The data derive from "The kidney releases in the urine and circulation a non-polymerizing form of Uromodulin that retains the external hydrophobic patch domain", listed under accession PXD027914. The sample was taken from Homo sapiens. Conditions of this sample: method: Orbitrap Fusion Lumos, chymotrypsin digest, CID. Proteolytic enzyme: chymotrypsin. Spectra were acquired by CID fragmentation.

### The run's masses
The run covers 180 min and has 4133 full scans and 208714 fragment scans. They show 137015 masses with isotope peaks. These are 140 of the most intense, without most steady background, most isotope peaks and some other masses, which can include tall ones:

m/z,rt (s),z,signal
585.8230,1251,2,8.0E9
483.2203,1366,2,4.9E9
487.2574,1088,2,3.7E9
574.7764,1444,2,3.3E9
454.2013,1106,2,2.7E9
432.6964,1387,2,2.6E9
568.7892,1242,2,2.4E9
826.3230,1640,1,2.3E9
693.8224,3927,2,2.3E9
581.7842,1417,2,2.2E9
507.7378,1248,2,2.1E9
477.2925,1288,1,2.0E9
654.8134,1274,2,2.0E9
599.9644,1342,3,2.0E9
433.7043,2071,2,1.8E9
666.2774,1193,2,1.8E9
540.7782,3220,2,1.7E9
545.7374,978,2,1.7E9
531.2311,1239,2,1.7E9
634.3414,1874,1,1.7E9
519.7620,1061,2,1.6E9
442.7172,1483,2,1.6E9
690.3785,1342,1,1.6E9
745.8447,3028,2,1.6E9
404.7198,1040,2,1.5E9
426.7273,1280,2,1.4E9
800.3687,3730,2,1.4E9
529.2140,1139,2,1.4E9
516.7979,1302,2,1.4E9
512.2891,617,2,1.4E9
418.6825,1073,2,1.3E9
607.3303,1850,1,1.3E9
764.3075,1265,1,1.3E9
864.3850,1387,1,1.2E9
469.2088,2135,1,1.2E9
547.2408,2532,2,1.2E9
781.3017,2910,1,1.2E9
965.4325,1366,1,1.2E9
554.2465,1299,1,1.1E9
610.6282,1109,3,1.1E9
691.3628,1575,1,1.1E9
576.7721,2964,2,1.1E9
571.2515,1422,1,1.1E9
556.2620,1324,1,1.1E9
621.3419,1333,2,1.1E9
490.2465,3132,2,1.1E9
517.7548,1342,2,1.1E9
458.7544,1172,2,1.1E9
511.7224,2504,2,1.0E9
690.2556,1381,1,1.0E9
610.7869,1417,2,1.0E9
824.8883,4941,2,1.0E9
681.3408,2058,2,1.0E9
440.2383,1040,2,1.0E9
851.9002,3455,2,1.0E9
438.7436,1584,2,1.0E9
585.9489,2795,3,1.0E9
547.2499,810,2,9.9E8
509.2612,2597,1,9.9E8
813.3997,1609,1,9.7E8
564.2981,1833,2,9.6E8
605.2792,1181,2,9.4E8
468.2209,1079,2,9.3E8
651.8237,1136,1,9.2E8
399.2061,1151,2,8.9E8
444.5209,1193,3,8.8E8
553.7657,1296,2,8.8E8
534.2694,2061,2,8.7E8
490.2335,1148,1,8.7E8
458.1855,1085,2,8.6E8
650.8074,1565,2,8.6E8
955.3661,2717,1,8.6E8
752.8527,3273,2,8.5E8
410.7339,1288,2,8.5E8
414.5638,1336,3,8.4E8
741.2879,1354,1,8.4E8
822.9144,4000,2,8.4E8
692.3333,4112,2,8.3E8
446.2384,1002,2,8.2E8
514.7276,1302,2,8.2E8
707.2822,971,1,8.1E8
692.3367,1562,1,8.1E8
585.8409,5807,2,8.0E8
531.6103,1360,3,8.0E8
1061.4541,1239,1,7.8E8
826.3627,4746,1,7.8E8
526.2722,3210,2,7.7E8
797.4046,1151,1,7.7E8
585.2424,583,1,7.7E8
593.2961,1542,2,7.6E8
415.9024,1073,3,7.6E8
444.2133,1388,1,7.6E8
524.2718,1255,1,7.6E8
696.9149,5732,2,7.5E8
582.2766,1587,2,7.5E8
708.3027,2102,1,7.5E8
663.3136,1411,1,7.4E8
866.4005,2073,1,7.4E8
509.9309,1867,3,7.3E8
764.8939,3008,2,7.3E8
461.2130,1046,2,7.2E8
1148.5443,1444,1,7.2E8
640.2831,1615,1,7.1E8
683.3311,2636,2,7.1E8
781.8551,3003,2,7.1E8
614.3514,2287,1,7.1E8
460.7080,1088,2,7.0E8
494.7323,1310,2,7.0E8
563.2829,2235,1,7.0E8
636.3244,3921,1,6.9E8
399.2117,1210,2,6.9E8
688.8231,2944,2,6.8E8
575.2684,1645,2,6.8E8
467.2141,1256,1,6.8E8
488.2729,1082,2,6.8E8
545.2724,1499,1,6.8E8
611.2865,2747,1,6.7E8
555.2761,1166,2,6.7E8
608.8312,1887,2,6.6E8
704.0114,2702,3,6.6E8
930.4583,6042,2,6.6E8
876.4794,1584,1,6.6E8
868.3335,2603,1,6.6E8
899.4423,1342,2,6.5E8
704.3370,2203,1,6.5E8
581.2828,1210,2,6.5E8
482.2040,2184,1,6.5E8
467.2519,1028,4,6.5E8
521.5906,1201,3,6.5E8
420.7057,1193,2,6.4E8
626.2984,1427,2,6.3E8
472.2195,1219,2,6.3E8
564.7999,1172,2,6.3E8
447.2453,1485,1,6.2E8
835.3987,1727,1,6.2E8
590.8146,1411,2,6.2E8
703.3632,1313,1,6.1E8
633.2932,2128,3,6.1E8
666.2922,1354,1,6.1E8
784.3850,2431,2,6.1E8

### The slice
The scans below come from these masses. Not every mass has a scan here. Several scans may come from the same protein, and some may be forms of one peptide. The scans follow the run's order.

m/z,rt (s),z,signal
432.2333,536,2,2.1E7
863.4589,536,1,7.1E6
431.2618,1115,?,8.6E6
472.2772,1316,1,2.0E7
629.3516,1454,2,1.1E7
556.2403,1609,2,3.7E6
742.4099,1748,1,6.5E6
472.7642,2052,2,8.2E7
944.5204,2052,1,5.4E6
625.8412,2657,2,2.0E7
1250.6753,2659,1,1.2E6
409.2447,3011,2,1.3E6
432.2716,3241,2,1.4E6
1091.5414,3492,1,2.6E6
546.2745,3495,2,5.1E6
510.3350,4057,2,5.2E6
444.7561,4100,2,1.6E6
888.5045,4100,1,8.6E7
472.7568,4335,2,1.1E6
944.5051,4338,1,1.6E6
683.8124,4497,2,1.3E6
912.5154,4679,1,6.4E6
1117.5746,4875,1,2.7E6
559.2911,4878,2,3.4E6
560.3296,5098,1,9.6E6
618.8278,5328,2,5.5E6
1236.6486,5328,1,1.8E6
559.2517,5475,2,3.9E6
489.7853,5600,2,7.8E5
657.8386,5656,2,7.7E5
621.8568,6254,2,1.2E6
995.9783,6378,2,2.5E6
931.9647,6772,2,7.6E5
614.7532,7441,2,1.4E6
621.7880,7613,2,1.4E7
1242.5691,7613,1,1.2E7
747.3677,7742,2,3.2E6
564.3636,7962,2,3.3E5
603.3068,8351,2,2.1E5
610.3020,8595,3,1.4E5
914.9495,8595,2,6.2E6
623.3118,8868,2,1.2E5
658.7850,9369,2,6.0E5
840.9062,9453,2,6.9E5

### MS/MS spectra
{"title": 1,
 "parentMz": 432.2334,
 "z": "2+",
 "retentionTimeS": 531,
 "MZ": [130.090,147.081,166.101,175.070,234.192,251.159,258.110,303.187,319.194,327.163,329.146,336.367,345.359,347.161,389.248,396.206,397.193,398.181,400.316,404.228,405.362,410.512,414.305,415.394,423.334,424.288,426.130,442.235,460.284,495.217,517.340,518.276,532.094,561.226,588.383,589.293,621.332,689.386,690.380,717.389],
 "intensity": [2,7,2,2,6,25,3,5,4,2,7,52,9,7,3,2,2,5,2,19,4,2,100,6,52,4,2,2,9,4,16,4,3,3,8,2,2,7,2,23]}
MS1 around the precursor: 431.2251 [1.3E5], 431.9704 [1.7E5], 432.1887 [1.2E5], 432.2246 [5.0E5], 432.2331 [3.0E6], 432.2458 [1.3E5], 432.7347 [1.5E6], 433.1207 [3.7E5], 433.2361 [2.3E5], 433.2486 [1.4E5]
Best candidate: SSTAITRQ (secure)
Source protein: Lysosomal alpha-glucosidase (GAA, P10253)
Marked peaks: [(147.081, "y1"), (303.187, "y2"), (404.228, "y3"), (689.386, "y6"), (175.070, "b2"), (347.161, "b4"), (717.389, "b7"), (258.110, "b3-H2O"), (329.146, "b4-H2O"), (442.235, "b5-H2O"), (690.380, "y6 iso1")]

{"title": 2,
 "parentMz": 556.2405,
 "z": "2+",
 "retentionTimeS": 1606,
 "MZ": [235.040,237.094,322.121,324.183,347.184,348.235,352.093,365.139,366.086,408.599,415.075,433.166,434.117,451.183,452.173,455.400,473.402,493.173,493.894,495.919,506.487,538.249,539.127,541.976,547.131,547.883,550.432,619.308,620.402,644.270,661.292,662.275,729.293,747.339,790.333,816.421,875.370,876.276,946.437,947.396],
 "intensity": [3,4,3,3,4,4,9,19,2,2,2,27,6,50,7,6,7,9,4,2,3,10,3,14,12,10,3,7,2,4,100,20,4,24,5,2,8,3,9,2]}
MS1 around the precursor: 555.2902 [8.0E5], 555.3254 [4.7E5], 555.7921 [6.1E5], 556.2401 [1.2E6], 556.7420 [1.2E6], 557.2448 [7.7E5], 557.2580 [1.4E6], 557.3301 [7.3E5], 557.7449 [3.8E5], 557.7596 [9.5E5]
Best candidate: SFSEPAQQAM(ox) (secure)
Source protein: Lysosomal alpha-glucosidase (GAA, P10253)
Marked peaks: [(237.094, "y2"), (365.139, "y3"), (661.292, "y6"), (790.333, "y7"), (451.183, "b4"), (747.339, "b7"), (875.370, "b8"), (946.437, "b9"), (644.270, "y6-NH3"), (433.166, "b4-H2O"), (729.293, "b7-H2O")]

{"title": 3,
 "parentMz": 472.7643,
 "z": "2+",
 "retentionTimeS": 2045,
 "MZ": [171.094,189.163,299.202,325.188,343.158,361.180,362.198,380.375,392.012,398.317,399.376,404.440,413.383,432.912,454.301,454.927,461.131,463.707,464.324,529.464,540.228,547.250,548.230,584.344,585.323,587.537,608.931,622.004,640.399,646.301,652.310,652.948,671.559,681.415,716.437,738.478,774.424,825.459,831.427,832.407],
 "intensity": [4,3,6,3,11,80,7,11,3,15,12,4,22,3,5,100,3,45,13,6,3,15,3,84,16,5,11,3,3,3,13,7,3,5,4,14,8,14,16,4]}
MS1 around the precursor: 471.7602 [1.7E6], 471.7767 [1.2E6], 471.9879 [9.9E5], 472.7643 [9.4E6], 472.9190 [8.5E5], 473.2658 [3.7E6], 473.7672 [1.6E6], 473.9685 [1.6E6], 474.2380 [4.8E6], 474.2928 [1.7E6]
Best candidate: IGKVWPGST (secure)
Source protein: Lysosomal alpha-glucosidase (GAA, P10253)
Marked peaks: [(361.180, "y4"), (547.250, "y5"), (646.301, "y6"), (774.424, "y7"), (831.427, "y8"), (299.202, "b3"), (584.344, "b5"), (681.415, "b6"), (825.459, "b8"), (343.158, "y4-H2O")]

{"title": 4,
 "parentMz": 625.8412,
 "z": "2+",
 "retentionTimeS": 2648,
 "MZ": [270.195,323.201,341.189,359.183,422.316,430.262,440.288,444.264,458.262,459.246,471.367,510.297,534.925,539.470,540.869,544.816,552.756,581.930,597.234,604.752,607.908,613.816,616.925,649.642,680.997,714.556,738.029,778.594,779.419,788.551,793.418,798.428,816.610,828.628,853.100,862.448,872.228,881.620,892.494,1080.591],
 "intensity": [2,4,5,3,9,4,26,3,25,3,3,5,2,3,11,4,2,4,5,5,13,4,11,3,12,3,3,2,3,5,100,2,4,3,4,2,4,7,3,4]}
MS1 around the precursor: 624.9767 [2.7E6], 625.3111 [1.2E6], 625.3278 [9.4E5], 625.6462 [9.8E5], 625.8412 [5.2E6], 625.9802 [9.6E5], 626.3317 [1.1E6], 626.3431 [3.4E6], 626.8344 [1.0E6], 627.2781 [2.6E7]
Best candidate: AVSTVPVSGPSHL (probable)
Source protein: Putative hydrolase DDAH2 (DDAH2, O95865)
Marked peaks: [(793.418, "y8"), (892.494, "y9"), (1080.591, "y11"), (359.183, "b4"), (458.262, "b5"), (798.428, "b9"), (341.189, "b4-H2O"), (430.262, "a5")]

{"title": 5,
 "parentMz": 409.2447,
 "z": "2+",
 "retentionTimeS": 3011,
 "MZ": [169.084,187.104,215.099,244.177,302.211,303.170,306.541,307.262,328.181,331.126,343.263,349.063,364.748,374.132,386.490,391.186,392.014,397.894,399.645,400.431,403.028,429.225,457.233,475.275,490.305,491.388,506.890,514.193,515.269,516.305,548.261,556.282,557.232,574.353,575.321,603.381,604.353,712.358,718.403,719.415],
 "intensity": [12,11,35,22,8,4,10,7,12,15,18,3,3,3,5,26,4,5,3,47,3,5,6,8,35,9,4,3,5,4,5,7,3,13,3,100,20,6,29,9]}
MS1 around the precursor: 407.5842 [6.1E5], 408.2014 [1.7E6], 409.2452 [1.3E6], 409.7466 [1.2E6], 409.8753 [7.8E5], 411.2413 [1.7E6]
Best candidate: VDLFVPK (probable)
Source protein: Thyroxine-binding globulin (SERPINA7, P05543)
Marked peaks: [(603.381, "y5"), (718.403, "y6"), (215.099, "b2"), (328.181, "b3"), (457.233, "b4-H2O"), (187.104, "a2"), (719.415, "y6 iso1")]

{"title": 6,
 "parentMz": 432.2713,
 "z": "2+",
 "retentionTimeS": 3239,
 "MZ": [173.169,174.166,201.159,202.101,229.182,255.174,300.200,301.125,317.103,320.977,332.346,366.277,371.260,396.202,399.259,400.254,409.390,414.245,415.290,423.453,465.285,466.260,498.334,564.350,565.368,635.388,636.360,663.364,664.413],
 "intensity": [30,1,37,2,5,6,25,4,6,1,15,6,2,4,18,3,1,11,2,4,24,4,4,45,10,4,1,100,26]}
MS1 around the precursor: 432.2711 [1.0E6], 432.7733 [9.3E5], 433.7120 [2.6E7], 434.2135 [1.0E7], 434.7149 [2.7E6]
Best candidate: SLVVVHPL (secure)
Source protein: Pro-epidermal growth factor (EGF, P01133)
Marked peaks: [(465.285, "y4"), (564.350, "y5"), (300.200, "b3"), (399.259, "b4"), (498.334, "b5"), (635.388, "b6")]

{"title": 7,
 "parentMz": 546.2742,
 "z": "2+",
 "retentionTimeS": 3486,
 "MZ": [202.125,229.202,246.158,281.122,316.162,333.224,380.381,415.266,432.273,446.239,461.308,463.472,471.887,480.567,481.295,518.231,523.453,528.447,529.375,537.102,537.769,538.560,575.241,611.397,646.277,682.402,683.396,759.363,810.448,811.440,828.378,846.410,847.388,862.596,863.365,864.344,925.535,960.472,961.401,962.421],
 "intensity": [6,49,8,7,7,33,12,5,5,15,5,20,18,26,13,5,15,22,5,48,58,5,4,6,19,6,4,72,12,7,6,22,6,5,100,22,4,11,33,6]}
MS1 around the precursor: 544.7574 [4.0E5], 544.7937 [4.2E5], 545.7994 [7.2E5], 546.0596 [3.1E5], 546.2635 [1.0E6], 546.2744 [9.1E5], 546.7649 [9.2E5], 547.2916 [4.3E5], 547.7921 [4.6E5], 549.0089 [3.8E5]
Best candidate: M(ox)IQEQISNL (secure)
Source protein: Keratin, type I cytoskeletal 9 (KRT9, P35527) (or a close relative), a common contaminant
Marked peaks: [(518.231, "b4"), (646.277, "b5"), (759.363, "b6"), (846.410, "b7"), (960.472, "b8"), (316.162, "y3-NH3"), (828.378, "b7-H2O"), (537.769, "prec-NH3 2+")]

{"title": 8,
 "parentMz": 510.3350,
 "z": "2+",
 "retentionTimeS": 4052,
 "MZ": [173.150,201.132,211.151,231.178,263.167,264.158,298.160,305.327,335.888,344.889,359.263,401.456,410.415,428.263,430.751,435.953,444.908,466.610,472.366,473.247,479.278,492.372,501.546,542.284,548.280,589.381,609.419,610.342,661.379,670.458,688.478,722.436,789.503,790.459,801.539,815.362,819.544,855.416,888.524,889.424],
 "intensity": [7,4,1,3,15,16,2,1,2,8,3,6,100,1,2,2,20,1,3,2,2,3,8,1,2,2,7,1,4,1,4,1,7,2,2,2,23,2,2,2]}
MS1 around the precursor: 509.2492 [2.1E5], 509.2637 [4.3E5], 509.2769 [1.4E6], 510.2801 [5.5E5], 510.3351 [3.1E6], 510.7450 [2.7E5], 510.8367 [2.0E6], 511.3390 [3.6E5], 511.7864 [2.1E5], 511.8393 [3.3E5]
Best candidate: SLPIHIKVL (secure)
Source protein: Protocadherin gamma-C3 (PCDHGC3, Q9UN70)
Marked peaks: [(231.178, "y2"), (359.263, "y3"), (472.366, "y4"), (609.419, "y5"), (819.544, "y7"), (201.132, "b2"), (661.379, "b6"), (789.503, "b7")]

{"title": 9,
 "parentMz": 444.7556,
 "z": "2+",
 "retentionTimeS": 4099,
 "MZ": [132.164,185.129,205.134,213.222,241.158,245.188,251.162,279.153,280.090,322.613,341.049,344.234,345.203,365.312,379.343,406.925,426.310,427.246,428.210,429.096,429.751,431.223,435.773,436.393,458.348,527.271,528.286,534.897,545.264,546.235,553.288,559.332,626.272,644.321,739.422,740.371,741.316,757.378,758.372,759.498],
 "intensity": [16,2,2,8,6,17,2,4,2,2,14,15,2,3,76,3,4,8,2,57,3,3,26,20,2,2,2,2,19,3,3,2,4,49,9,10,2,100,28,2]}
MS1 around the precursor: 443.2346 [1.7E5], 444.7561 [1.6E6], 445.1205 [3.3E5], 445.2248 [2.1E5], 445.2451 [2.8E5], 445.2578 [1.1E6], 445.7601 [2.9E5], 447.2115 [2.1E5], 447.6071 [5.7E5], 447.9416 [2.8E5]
Best candidate: ISETNVIL (secure)
Source protein: Keratin, type II cytoskeletal 1 (KRT1, P04264) (or a close relative), a common contaminant
Marked peaks: [(245.188, "y2"), (559.332, "y5"), (431.223, "b4"), (545.264, "b5"), (644.321, "b6"), (758.372, "y7-NH3"), (527.271, "b5-H2O"), (739.422, "b7-H2O"), (740.371, "b7-NH3")]

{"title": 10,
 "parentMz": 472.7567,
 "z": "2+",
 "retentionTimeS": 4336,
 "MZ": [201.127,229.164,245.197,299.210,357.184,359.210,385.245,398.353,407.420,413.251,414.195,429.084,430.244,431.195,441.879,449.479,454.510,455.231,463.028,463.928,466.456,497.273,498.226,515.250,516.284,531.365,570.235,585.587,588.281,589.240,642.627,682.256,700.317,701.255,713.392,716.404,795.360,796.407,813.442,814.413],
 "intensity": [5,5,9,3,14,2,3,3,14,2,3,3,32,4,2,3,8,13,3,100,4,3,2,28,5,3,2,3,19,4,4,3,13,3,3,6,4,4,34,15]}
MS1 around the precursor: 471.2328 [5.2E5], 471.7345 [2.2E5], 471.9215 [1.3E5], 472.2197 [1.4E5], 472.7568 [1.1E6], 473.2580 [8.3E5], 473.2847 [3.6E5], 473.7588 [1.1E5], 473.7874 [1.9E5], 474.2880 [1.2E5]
Best candidate: DIQGTGQLL (probable)
Source protein: Polymeric immunoglobulin receptor (PIGR, P01833)
Marked peaks: [(245.197, "y2"), (716.404, "y7"), (357.184, "b3"), (414.195, "b4"), (515.250, "b5"), (700.317, "b7"), (813.442, "b8"), (413.251, "y4-NH3"), (498.226, "b5-NH3"), (796.407, "b8-NH3"), (201.127, "a2")]

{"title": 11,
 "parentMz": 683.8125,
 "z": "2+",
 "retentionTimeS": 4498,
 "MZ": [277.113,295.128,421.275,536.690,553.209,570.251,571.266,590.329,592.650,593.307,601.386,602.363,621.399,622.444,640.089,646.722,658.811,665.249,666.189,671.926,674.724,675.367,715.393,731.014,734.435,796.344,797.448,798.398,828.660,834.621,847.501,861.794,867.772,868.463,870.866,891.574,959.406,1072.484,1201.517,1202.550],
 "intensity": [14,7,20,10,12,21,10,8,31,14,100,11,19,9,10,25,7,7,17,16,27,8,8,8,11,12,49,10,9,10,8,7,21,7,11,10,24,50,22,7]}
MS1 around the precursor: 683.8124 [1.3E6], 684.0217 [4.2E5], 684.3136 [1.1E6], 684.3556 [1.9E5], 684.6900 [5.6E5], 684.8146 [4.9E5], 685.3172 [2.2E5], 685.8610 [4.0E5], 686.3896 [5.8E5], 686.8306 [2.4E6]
Best candidate: KDPDNPEYLEF (secure)
Source protein: Atrial natriuretic peptide receptor 1 (NPR1, P16066)
Marked peaks: [(295.128, "y2"), (571.266, "y4"), (570.251, "b5"), (796.344, "b7"), (959.406, "b8"), (1072.484, "b9"), (1201.517, "b10"), (277.113, "y2-H2O")]

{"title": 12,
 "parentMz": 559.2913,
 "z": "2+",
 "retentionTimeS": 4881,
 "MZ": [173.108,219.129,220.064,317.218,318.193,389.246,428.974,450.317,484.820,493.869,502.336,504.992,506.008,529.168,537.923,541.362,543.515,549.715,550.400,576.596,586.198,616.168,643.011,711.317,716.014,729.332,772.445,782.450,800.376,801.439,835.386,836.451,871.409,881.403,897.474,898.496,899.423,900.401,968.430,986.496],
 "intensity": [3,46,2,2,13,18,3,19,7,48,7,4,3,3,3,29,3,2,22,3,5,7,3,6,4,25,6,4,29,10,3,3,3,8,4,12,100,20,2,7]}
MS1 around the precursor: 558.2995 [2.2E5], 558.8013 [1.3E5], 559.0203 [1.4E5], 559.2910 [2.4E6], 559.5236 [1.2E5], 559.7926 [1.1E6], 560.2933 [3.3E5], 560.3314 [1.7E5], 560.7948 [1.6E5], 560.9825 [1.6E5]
Best candidate: TQSPDSLAVSL (secure)
Source protein: Immunoglobulin kappa variable 4-1 (IGKV4-1, P06312)
Marked peaks: [(219.129, "y2"), (318.193, "y3"), (389.246, "y4"), (502.336, "y5"), (801.439, "y8"), (729.332, "b7"), (800.376, "b8"), (899.423, "b9"), (986.496, "b10"), (711.317, "b7-H2O"), (881.403, "b9-H2O"), (968.430, "b10-H2O")]

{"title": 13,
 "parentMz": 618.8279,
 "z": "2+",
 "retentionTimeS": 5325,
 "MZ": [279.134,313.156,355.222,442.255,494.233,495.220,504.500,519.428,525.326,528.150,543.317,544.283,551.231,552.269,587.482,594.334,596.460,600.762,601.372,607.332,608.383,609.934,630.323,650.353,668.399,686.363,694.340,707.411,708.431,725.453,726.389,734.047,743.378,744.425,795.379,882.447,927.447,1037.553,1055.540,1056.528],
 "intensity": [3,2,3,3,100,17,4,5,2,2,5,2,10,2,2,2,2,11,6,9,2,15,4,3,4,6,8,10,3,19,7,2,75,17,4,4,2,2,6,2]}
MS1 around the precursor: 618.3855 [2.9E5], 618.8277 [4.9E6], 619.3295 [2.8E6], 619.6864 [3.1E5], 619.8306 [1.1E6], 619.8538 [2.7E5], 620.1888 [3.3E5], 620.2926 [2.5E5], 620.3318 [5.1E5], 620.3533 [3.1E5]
Best candidate: LQLSTSLPSQY (secure)
Source protein: Lysosomal alpha-glucosidase (GAA, P10253)
Marked peaks: [(494.233, "y4"), (607.332, "y5"), (694.340, "y6"), (795.379, "y7"), (882.447, "y8"), (355.222, "b3"), (442.255, "b4"), (543.317, "b5"), (630.323, "b6"), (1055.540, "b10"), (726.389, "b7-NH3"), (1037.553, "b10-H2O"), (1056.528, "b10 iso1")]

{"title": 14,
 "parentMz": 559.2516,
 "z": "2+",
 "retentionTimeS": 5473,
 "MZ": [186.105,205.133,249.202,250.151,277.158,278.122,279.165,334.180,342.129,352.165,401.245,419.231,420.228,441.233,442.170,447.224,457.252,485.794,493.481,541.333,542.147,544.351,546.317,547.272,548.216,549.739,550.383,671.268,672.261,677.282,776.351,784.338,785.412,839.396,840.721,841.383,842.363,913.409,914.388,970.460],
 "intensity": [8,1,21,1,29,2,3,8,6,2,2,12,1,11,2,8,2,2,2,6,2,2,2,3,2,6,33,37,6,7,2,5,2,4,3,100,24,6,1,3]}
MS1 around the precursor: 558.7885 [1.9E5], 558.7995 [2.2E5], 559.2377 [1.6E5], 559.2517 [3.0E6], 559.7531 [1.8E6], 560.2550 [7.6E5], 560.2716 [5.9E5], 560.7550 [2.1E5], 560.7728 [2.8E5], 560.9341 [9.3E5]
Best candidate: FEGIDDVHW (secure)
Source protein: Bis(monoacylglycero)phosphate synthase CLN5 (CLN5, O75503)
Marked peaks: [(441.233, "y3"), (671.268, "y5"), (841.383, "y7"), (970.460, "y8"), (447.224, "b4"), (677.282, "b6"), (776.351, "b7"), (913.409, "b8"), (419.231, "a4"), (352.165, "int(DVH)"), (420.228, "a4 iso1"), (672.261, "y5 iso1")]

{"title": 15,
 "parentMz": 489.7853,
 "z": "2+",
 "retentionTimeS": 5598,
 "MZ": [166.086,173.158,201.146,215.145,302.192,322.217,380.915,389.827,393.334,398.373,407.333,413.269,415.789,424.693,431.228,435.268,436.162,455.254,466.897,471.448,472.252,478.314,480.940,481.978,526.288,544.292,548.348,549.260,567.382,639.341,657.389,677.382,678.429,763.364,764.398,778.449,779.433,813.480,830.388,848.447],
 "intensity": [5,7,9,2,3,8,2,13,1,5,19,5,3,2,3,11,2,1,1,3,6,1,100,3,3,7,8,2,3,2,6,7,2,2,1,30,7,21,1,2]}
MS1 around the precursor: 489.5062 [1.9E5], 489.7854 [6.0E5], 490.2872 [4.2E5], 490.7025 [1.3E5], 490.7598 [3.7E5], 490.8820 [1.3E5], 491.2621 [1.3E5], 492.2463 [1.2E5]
Best candidate: SLTEIIRF (secure)
Source protein: Complement receptor type 1 (CR1, P17927)
Marked peaks: [(166.086, "y1"), (435.268, "y3"), (548.348, "y4"), (677.382, "y5"), (778.449, "y6"), (431.228, "b4"), (544.292, "b5"), (657.389, "b6"), (813.480, "b7"), (526.288, "b5-H2O")]

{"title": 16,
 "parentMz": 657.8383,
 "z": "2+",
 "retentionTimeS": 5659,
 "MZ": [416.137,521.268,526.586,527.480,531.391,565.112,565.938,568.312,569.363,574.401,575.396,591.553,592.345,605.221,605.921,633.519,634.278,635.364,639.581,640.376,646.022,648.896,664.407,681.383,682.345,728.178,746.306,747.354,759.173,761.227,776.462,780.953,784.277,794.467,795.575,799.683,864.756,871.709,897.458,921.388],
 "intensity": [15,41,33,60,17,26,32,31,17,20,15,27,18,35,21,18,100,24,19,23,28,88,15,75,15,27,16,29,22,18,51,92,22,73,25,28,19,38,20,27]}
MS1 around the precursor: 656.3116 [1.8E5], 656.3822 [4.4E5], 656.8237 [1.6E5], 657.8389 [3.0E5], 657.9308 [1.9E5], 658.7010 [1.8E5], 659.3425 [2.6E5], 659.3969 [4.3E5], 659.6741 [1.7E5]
Best candidate: VTGNPVIIDGGWS (favoured)
Source protein: Dehydrogenase/reductase SDR family member 6 (BDH2, Q9BUT1), if the peptide is right
Marked peaks: [(634.278, "y6"), (747.354, "y7"), (568.312, "b6"), (681.383, "b7"), (794.467, "b8"), (776.462, "b8-H2O")]

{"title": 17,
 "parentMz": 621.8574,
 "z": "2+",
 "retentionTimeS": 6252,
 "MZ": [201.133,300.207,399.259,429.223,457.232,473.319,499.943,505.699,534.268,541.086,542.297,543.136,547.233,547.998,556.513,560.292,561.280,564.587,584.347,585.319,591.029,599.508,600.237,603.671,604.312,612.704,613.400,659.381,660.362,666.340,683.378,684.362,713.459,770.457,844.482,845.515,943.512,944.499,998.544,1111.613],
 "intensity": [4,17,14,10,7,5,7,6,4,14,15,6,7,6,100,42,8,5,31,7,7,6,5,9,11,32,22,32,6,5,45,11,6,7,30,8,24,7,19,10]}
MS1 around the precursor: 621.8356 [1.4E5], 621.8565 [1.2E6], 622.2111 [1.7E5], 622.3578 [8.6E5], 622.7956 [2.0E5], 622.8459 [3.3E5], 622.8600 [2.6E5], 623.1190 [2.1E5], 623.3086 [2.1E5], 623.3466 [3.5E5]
Best candidate: SLVVGQVSNNLL (secure)
Source protein: Transmembrane protein 106A (TMEM106A, Q96A25)
Marked peaks: [(560.292, "y5"), (659.381, "y6"), (844.482, "y8"), (943.512, "y9"), (201.133, "b2"), (300.207, "b3"), (399.259, "b4"), (584.347, "b6"), (770.457, "b8"), (998.544, "b10"), (1111.613, "b11"), (542.297, "y5-H2O")]

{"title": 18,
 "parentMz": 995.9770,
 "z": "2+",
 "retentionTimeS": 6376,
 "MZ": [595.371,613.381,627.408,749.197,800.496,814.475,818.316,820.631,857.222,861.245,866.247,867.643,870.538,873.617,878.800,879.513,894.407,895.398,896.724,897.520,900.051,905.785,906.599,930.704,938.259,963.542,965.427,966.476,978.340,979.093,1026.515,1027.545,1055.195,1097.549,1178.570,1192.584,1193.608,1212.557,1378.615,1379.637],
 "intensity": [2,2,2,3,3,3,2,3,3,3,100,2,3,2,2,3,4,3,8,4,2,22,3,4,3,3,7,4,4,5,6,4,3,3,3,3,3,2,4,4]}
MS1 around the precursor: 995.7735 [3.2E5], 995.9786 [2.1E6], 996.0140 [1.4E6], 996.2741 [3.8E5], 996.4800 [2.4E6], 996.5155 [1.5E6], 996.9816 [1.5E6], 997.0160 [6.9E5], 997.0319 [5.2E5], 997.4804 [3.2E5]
Best candidate: NGINTLGENIADNGGLGQAY (probable)
Source protein: Neprilysin (MME, P08473)
Marked peaks: [(965.427, "y10"), (1378.615, "y14"), (1026.515, "b10"), (1097.549, "b11"), (1379.637, "y14 iso1")]

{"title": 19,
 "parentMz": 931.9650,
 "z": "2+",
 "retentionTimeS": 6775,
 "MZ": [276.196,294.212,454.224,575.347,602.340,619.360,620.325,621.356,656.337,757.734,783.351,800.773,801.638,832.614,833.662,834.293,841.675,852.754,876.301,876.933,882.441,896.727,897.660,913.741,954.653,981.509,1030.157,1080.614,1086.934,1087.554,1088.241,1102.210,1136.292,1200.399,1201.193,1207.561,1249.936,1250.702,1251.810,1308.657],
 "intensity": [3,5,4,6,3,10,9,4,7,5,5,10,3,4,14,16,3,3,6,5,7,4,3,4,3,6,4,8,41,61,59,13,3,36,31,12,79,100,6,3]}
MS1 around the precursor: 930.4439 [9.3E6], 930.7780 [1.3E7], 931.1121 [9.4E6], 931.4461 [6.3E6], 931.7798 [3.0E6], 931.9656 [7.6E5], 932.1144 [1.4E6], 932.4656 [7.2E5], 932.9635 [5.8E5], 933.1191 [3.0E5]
Best candidate: LVPNMTPEVVGEQVTSY (favoured)
Source protein: Cytosolic non-specific dipeptidase (CNDP2, Q96KP4), if the peptide is right
Marked peaks: [(783.351, "y7"), (1207.561, "y11"), (1308.657, "y12"), (656.337, "b6"), (882.441, "b8"), (981.509, "b9"), (1080.614, "b10")]

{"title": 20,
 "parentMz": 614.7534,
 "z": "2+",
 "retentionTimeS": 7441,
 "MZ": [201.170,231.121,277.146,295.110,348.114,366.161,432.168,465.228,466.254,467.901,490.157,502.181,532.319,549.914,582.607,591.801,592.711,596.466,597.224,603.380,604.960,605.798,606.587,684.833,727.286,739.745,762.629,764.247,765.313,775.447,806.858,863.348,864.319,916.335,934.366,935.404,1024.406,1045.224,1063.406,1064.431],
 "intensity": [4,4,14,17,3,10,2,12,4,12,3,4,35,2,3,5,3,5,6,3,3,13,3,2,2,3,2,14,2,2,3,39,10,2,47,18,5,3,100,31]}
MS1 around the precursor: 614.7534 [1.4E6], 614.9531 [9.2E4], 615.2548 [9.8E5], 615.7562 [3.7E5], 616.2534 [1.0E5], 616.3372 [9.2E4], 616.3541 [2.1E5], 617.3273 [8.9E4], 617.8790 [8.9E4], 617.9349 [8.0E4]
Best candidate: WWEDM(ox)VAEF (secure)
Source protein: Lysosomal alpha-glucosidase (GAA, P10253)
Marked peaks: [(366.161, "y3"), (465.228, "y4"), (727.286, "y6"), (934.366, "b7"), (1063.406, "b8")]

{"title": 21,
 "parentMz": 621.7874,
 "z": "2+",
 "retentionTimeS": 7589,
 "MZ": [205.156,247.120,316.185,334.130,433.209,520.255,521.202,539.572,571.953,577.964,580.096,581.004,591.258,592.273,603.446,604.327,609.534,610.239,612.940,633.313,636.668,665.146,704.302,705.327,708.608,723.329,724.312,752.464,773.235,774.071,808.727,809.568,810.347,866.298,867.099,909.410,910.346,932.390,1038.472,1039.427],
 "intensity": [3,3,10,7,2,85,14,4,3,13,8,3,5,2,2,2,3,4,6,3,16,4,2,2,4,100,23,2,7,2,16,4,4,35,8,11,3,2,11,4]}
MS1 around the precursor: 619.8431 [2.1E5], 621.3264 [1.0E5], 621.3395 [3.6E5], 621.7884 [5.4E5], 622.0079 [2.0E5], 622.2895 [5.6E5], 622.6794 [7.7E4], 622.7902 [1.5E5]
Best candidate: FYPSDISVEW (secure)
Source protein: Immunoglobulin heavy constant gamma 2 (IGHG2, P01859)
Marked peaks: [(334.130, "y2"), (433.209, "y3"), (520.255, "y4"), (633.313, "y5"), (932.390, "y8"), (610.239, "b5"), (723.329, "b6"), (810.347, "b7"), (909.410, "b8"), (1038.472, "b9"), (705.327, "b6-H2O")]

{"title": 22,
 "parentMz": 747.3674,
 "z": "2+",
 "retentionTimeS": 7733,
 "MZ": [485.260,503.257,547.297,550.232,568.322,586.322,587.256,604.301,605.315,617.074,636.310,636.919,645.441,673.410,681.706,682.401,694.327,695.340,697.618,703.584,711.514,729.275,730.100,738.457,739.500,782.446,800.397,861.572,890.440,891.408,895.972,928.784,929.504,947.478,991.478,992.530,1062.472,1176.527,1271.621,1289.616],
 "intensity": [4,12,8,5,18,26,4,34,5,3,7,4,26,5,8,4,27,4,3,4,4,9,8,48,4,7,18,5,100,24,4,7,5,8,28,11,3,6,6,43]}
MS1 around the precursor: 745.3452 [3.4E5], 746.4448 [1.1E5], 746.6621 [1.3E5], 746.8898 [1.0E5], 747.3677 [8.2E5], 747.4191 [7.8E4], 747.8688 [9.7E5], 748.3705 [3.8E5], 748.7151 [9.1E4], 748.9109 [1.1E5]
Best candidate: ISSSGATPVFDNIW (secure)
Source protein: Pepsin A-4 (PGA4, P0DJD7) (or a close relative)
Marked peaks: [(694.327, "y5"), (890.440, "y7"), (991.478, "y8"), (503.257, "b6"), (604.301, "b7"), (800.397, "b9"), (947.478, "b10"), (1062.472, "b11"), (1176.527, "b12"), (1289.616, "b13"), (929.504, "b10-H2O"), (1271.621, "b13-H2O"), (605.315, "b7 iso1"), (695.340, "y5 iso1")]

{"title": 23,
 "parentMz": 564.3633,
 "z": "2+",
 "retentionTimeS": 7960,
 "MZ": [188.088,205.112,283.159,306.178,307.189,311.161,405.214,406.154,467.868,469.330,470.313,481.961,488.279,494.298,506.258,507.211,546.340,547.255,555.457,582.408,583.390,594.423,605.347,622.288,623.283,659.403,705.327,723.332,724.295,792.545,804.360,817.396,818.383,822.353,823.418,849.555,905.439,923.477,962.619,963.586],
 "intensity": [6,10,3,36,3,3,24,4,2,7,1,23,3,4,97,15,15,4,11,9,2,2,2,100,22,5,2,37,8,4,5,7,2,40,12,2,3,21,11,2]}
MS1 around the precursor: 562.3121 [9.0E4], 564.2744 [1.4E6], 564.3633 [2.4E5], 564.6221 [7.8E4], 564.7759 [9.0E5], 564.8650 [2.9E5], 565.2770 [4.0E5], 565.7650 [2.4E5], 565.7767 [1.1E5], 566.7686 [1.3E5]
Best candidate: KLQVLPIGLF (probable)
Source protein: Leucine-rich repeat-containing protein 15 (LRRC15, Q8TF66)
Marked peaks: [(546.340, "y5"), (659.403, "y6"), (469.330, "b4"), (582.408, "b5"), (792.545, "b7"), (849.555, "b8"), (962.619, "b9")]

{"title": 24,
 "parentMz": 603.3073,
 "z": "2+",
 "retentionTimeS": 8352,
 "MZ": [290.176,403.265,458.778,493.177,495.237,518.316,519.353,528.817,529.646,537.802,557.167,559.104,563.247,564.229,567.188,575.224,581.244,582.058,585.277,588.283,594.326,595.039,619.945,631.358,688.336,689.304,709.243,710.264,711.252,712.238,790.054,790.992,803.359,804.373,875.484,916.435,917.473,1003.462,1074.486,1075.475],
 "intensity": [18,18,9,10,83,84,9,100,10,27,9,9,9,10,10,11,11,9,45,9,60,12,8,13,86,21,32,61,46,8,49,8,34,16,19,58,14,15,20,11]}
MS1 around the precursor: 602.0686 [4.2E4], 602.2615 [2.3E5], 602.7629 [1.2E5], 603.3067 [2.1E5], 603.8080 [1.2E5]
Best candidate: NESPFLN(deam)ISAL (probable)
Source protein: Leucine-rich repeat-containing protein 15 (LRRC15, Q8TF66)
Marked peaks: [(290.176, "y3"), (403.265, "y4"), (631.358, "y6"), (875.484, "y8"), (575.224, "b5"), (688.336, "b6"), (803.359, "b7"), (916.435, "b8"), (1003.462, "b9"), (1074.486, "b10"), (804.373, "b7 iso1"), (1075.475, "b10 iso1")]

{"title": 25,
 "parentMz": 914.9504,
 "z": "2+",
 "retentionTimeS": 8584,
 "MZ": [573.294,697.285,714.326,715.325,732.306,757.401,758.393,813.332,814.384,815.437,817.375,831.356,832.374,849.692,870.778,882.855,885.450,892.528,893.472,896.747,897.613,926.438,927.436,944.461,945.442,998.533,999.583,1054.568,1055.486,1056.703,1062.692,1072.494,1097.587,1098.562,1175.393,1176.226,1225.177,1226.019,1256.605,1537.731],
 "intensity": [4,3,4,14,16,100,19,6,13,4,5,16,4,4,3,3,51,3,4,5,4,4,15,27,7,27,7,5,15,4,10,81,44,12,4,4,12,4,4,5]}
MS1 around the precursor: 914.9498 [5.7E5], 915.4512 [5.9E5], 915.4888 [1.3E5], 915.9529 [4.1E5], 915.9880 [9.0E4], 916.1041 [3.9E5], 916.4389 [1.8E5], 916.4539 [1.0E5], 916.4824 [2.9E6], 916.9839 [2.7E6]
Best candidate: NSNAMDVVLQPSPALSW (probable)
Source protein: Lysosomal alpha-glucosidase (GAA, P10253)
Marked peaks: [(573.294, "y5"), (757.401, "y7"), (885.450, "y8"), (998.533, "y9"), (1097.587, "y10"), (732.306, "b7"), (831.356, "b8"), (944.461, "b9"), (1072.494, "b10"), (1256.605, "b12"), (1537.731, "b15"), (813.332, "b8-H2O"), (926.438, "b9-H2O"), (927.436, "b9-NH3"), (1055.486, "b10-NH3"), (758.393, "y7 iso1")]

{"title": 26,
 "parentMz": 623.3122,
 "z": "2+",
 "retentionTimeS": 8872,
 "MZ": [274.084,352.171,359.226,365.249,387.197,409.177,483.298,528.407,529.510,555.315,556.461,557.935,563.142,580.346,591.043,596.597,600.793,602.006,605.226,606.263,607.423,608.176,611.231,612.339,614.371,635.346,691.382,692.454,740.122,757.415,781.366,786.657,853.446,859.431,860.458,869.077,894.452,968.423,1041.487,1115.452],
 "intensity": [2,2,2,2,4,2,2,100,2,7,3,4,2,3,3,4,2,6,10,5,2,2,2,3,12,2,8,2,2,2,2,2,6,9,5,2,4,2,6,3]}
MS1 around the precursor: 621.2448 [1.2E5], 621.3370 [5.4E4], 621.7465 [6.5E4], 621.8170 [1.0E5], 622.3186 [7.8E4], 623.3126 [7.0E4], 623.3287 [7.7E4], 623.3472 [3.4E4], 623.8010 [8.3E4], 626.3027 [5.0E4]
Best candidate: SEGLPAPEIFW (favoured)
Source protein: Vascular cell adhesion protein 1 (VCAM1, P19320), if the peptide is right
Marked peaks: [(352.171, "y2"), (859.431, "y7"), (387.197, "b4"), (781.366, "b8"), (894.452, "b9"), (1041.487, "b10")]

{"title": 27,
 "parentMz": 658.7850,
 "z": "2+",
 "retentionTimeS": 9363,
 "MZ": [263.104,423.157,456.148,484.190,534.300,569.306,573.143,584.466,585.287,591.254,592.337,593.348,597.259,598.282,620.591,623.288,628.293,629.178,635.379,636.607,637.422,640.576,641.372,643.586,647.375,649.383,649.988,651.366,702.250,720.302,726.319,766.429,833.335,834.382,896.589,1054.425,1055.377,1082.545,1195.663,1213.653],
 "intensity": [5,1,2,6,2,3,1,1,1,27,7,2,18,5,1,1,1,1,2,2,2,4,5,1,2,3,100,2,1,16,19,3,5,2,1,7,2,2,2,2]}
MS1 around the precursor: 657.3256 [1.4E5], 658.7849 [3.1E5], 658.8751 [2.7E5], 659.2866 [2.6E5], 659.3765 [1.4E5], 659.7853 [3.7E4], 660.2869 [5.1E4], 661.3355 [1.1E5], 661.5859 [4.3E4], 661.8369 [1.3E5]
Best candidate: (pyro)-QADWIEPAC(cam)PF (secure)
Source protein: Klotho (KL, Q9UEF7)
Marked peaks: [(423.157, "y3"), (591.254, "y5"), (720.302, "y6"), (484.190, "b4"), (597.259, "b5"), (726.319, "b6"), (1054.425, "b9")]

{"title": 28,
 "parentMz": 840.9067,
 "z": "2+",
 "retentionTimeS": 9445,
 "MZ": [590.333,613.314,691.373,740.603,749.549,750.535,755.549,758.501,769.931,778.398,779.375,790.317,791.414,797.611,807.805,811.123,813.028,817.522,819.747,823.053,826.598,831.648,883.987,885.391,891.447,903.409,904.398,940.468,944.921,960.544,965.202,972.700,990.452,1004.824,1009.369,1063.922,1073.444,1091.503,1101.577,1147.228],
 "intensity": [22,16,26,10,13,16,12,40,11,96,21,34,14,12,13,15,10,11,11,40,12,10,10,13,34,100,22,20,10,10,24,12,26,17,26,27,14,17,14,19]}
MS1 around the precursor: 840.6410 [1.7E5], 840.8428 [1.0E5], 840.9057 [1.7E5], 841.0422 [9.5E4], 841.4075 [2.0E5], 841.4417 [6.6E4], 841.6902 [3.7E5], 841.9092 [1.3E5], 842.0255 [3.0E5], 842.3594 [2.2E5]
Best candidate: MVDDDTLISTPDLVF (probable)
Source protein: Exostosin-like 2 (EXTL2, Q9UBQ6)
Marked peaks: [(590.333, "y5"), (691.373, "y6"), (778.398, "y7"), (891.447, "y8"), (790.317, "b7"), (903.409, "b8"), (990.452, "b9"), (1091.503, "b10"), (885.391, "b8-H2O"), (1073.444, "b10-H2O"), (904.398, "b8 iso1")]

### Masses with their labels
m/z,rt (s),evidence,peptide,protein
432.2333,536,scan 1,SSTAITRQ,GAA
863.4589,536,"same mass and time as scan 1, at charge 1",SSTAITRQ,GAA
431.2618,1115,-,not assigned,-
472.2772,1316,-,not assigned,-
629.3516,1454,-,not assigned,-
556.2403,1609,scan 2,SFSEPAQQAM(ox),GAA
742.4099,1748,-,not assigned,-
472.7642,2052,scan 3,IGKVWPGST,GAA
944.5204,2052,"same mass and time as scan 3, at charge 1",IGKVWPGST,GAA
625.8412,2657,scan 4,AVSTVPVSGPSHL,DDAH2
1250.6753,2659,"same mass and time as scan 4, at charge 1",AVSTVPVSGPSHL,DDAH2
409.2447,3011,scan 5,VDLFVPK,SERPINA7
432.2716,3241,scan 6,SLVVVHPL,EGF
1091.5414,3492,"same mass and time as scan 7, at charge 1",M(ox)IQEQISNL,"KRT9 (or a close relative), a contaminant"
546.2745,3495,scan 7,M(ox)IQEQISNL,"KRT9 (or a close relative), a contaminant"
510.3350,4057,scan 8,SLPIHIKVL,PCDHGC3
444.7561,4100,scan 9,ISETNVIL,"KRT1 (or a close relative), a contaminant"
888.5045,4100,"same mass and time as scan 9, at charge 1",ISETNVIL,"KRT1 (or a close relative), a contaminant"
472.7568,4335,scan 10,DIQGTGQLL,PIGR
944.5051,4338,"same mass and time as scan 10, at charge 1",DIQGTGQLL,PIGR
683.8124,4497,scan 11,KDPDNPEYLEF,NPR1
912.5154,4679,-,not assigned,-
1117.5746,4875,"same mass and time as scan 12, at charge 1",TQSPDSLAVSL,IGKV4-1
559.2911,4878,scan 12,TQSPDSLAVSL,IGKV4-1
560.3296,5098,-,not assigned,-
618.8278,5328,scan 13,LQLSTSLPSQY,GAA
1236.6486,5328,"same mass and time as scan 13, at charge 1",LQLSTSLPSQY,GAA
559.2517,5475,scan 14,FEGIDDVHW,CLN5
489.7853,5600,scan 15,SLTEIIRF,CR1
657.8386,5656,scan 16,VTGNPVIIDGGWS (uncertain),"BDH2, if the peptide is right"
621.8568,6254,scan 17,SLVVGQVSNNLL,TMEM106A
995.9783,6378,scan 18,NGINTLGENIADNGGLGQAY,MME
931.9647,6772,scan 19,LVPNMTPEVVGEQVTSY (uncertain),"CNDP2, if the peptide is right"
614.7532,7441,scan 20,WWEDM(ox)VAEF,GAA
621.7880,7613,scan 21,FYPSDISVEW,IGHG2
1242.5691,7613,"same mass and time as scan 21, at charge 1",FYPSDISVEW,IGHG2
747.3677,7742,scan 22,ISSSGATPVFDNIW,PGA4 (or a close relative)
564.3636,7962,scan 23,KLQVLPIGLF,LRRC15
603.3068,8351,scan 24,NESPFLN(deam)ISAL,LRRC15
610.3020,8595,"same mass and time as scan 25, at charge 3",NSNAMDVVLQPSPALSW,GAA
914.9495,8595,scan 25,NSNAMDVVLQPSPALSW,GAA
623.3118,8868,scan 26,SEGLPAPEIFW (uncertain),"VCAM1, if the peptide is right"
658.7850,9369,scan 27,(pyro)-QADWIEPAC(cam)PF,KL
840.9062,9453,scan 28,MVDDDTLISTPDLVF,EXTL2

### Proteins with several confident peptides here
- Scans 1, 2, 3, 13, 20 and 25: 6 peptides of Lysosomal alpha-glucosidase (GAA, P10253). These scans cover residues 246-256, 314-330, 379-386, 477-485, 498-506 and 686-695 of its 952 residues.
- Scans 23 and 24: 2 peptides of Leucine-rich repeat-containing protein 15 (LRRC15, Q8TF66). These scans cover residues 69-79 and 112-121 of its 581 residues.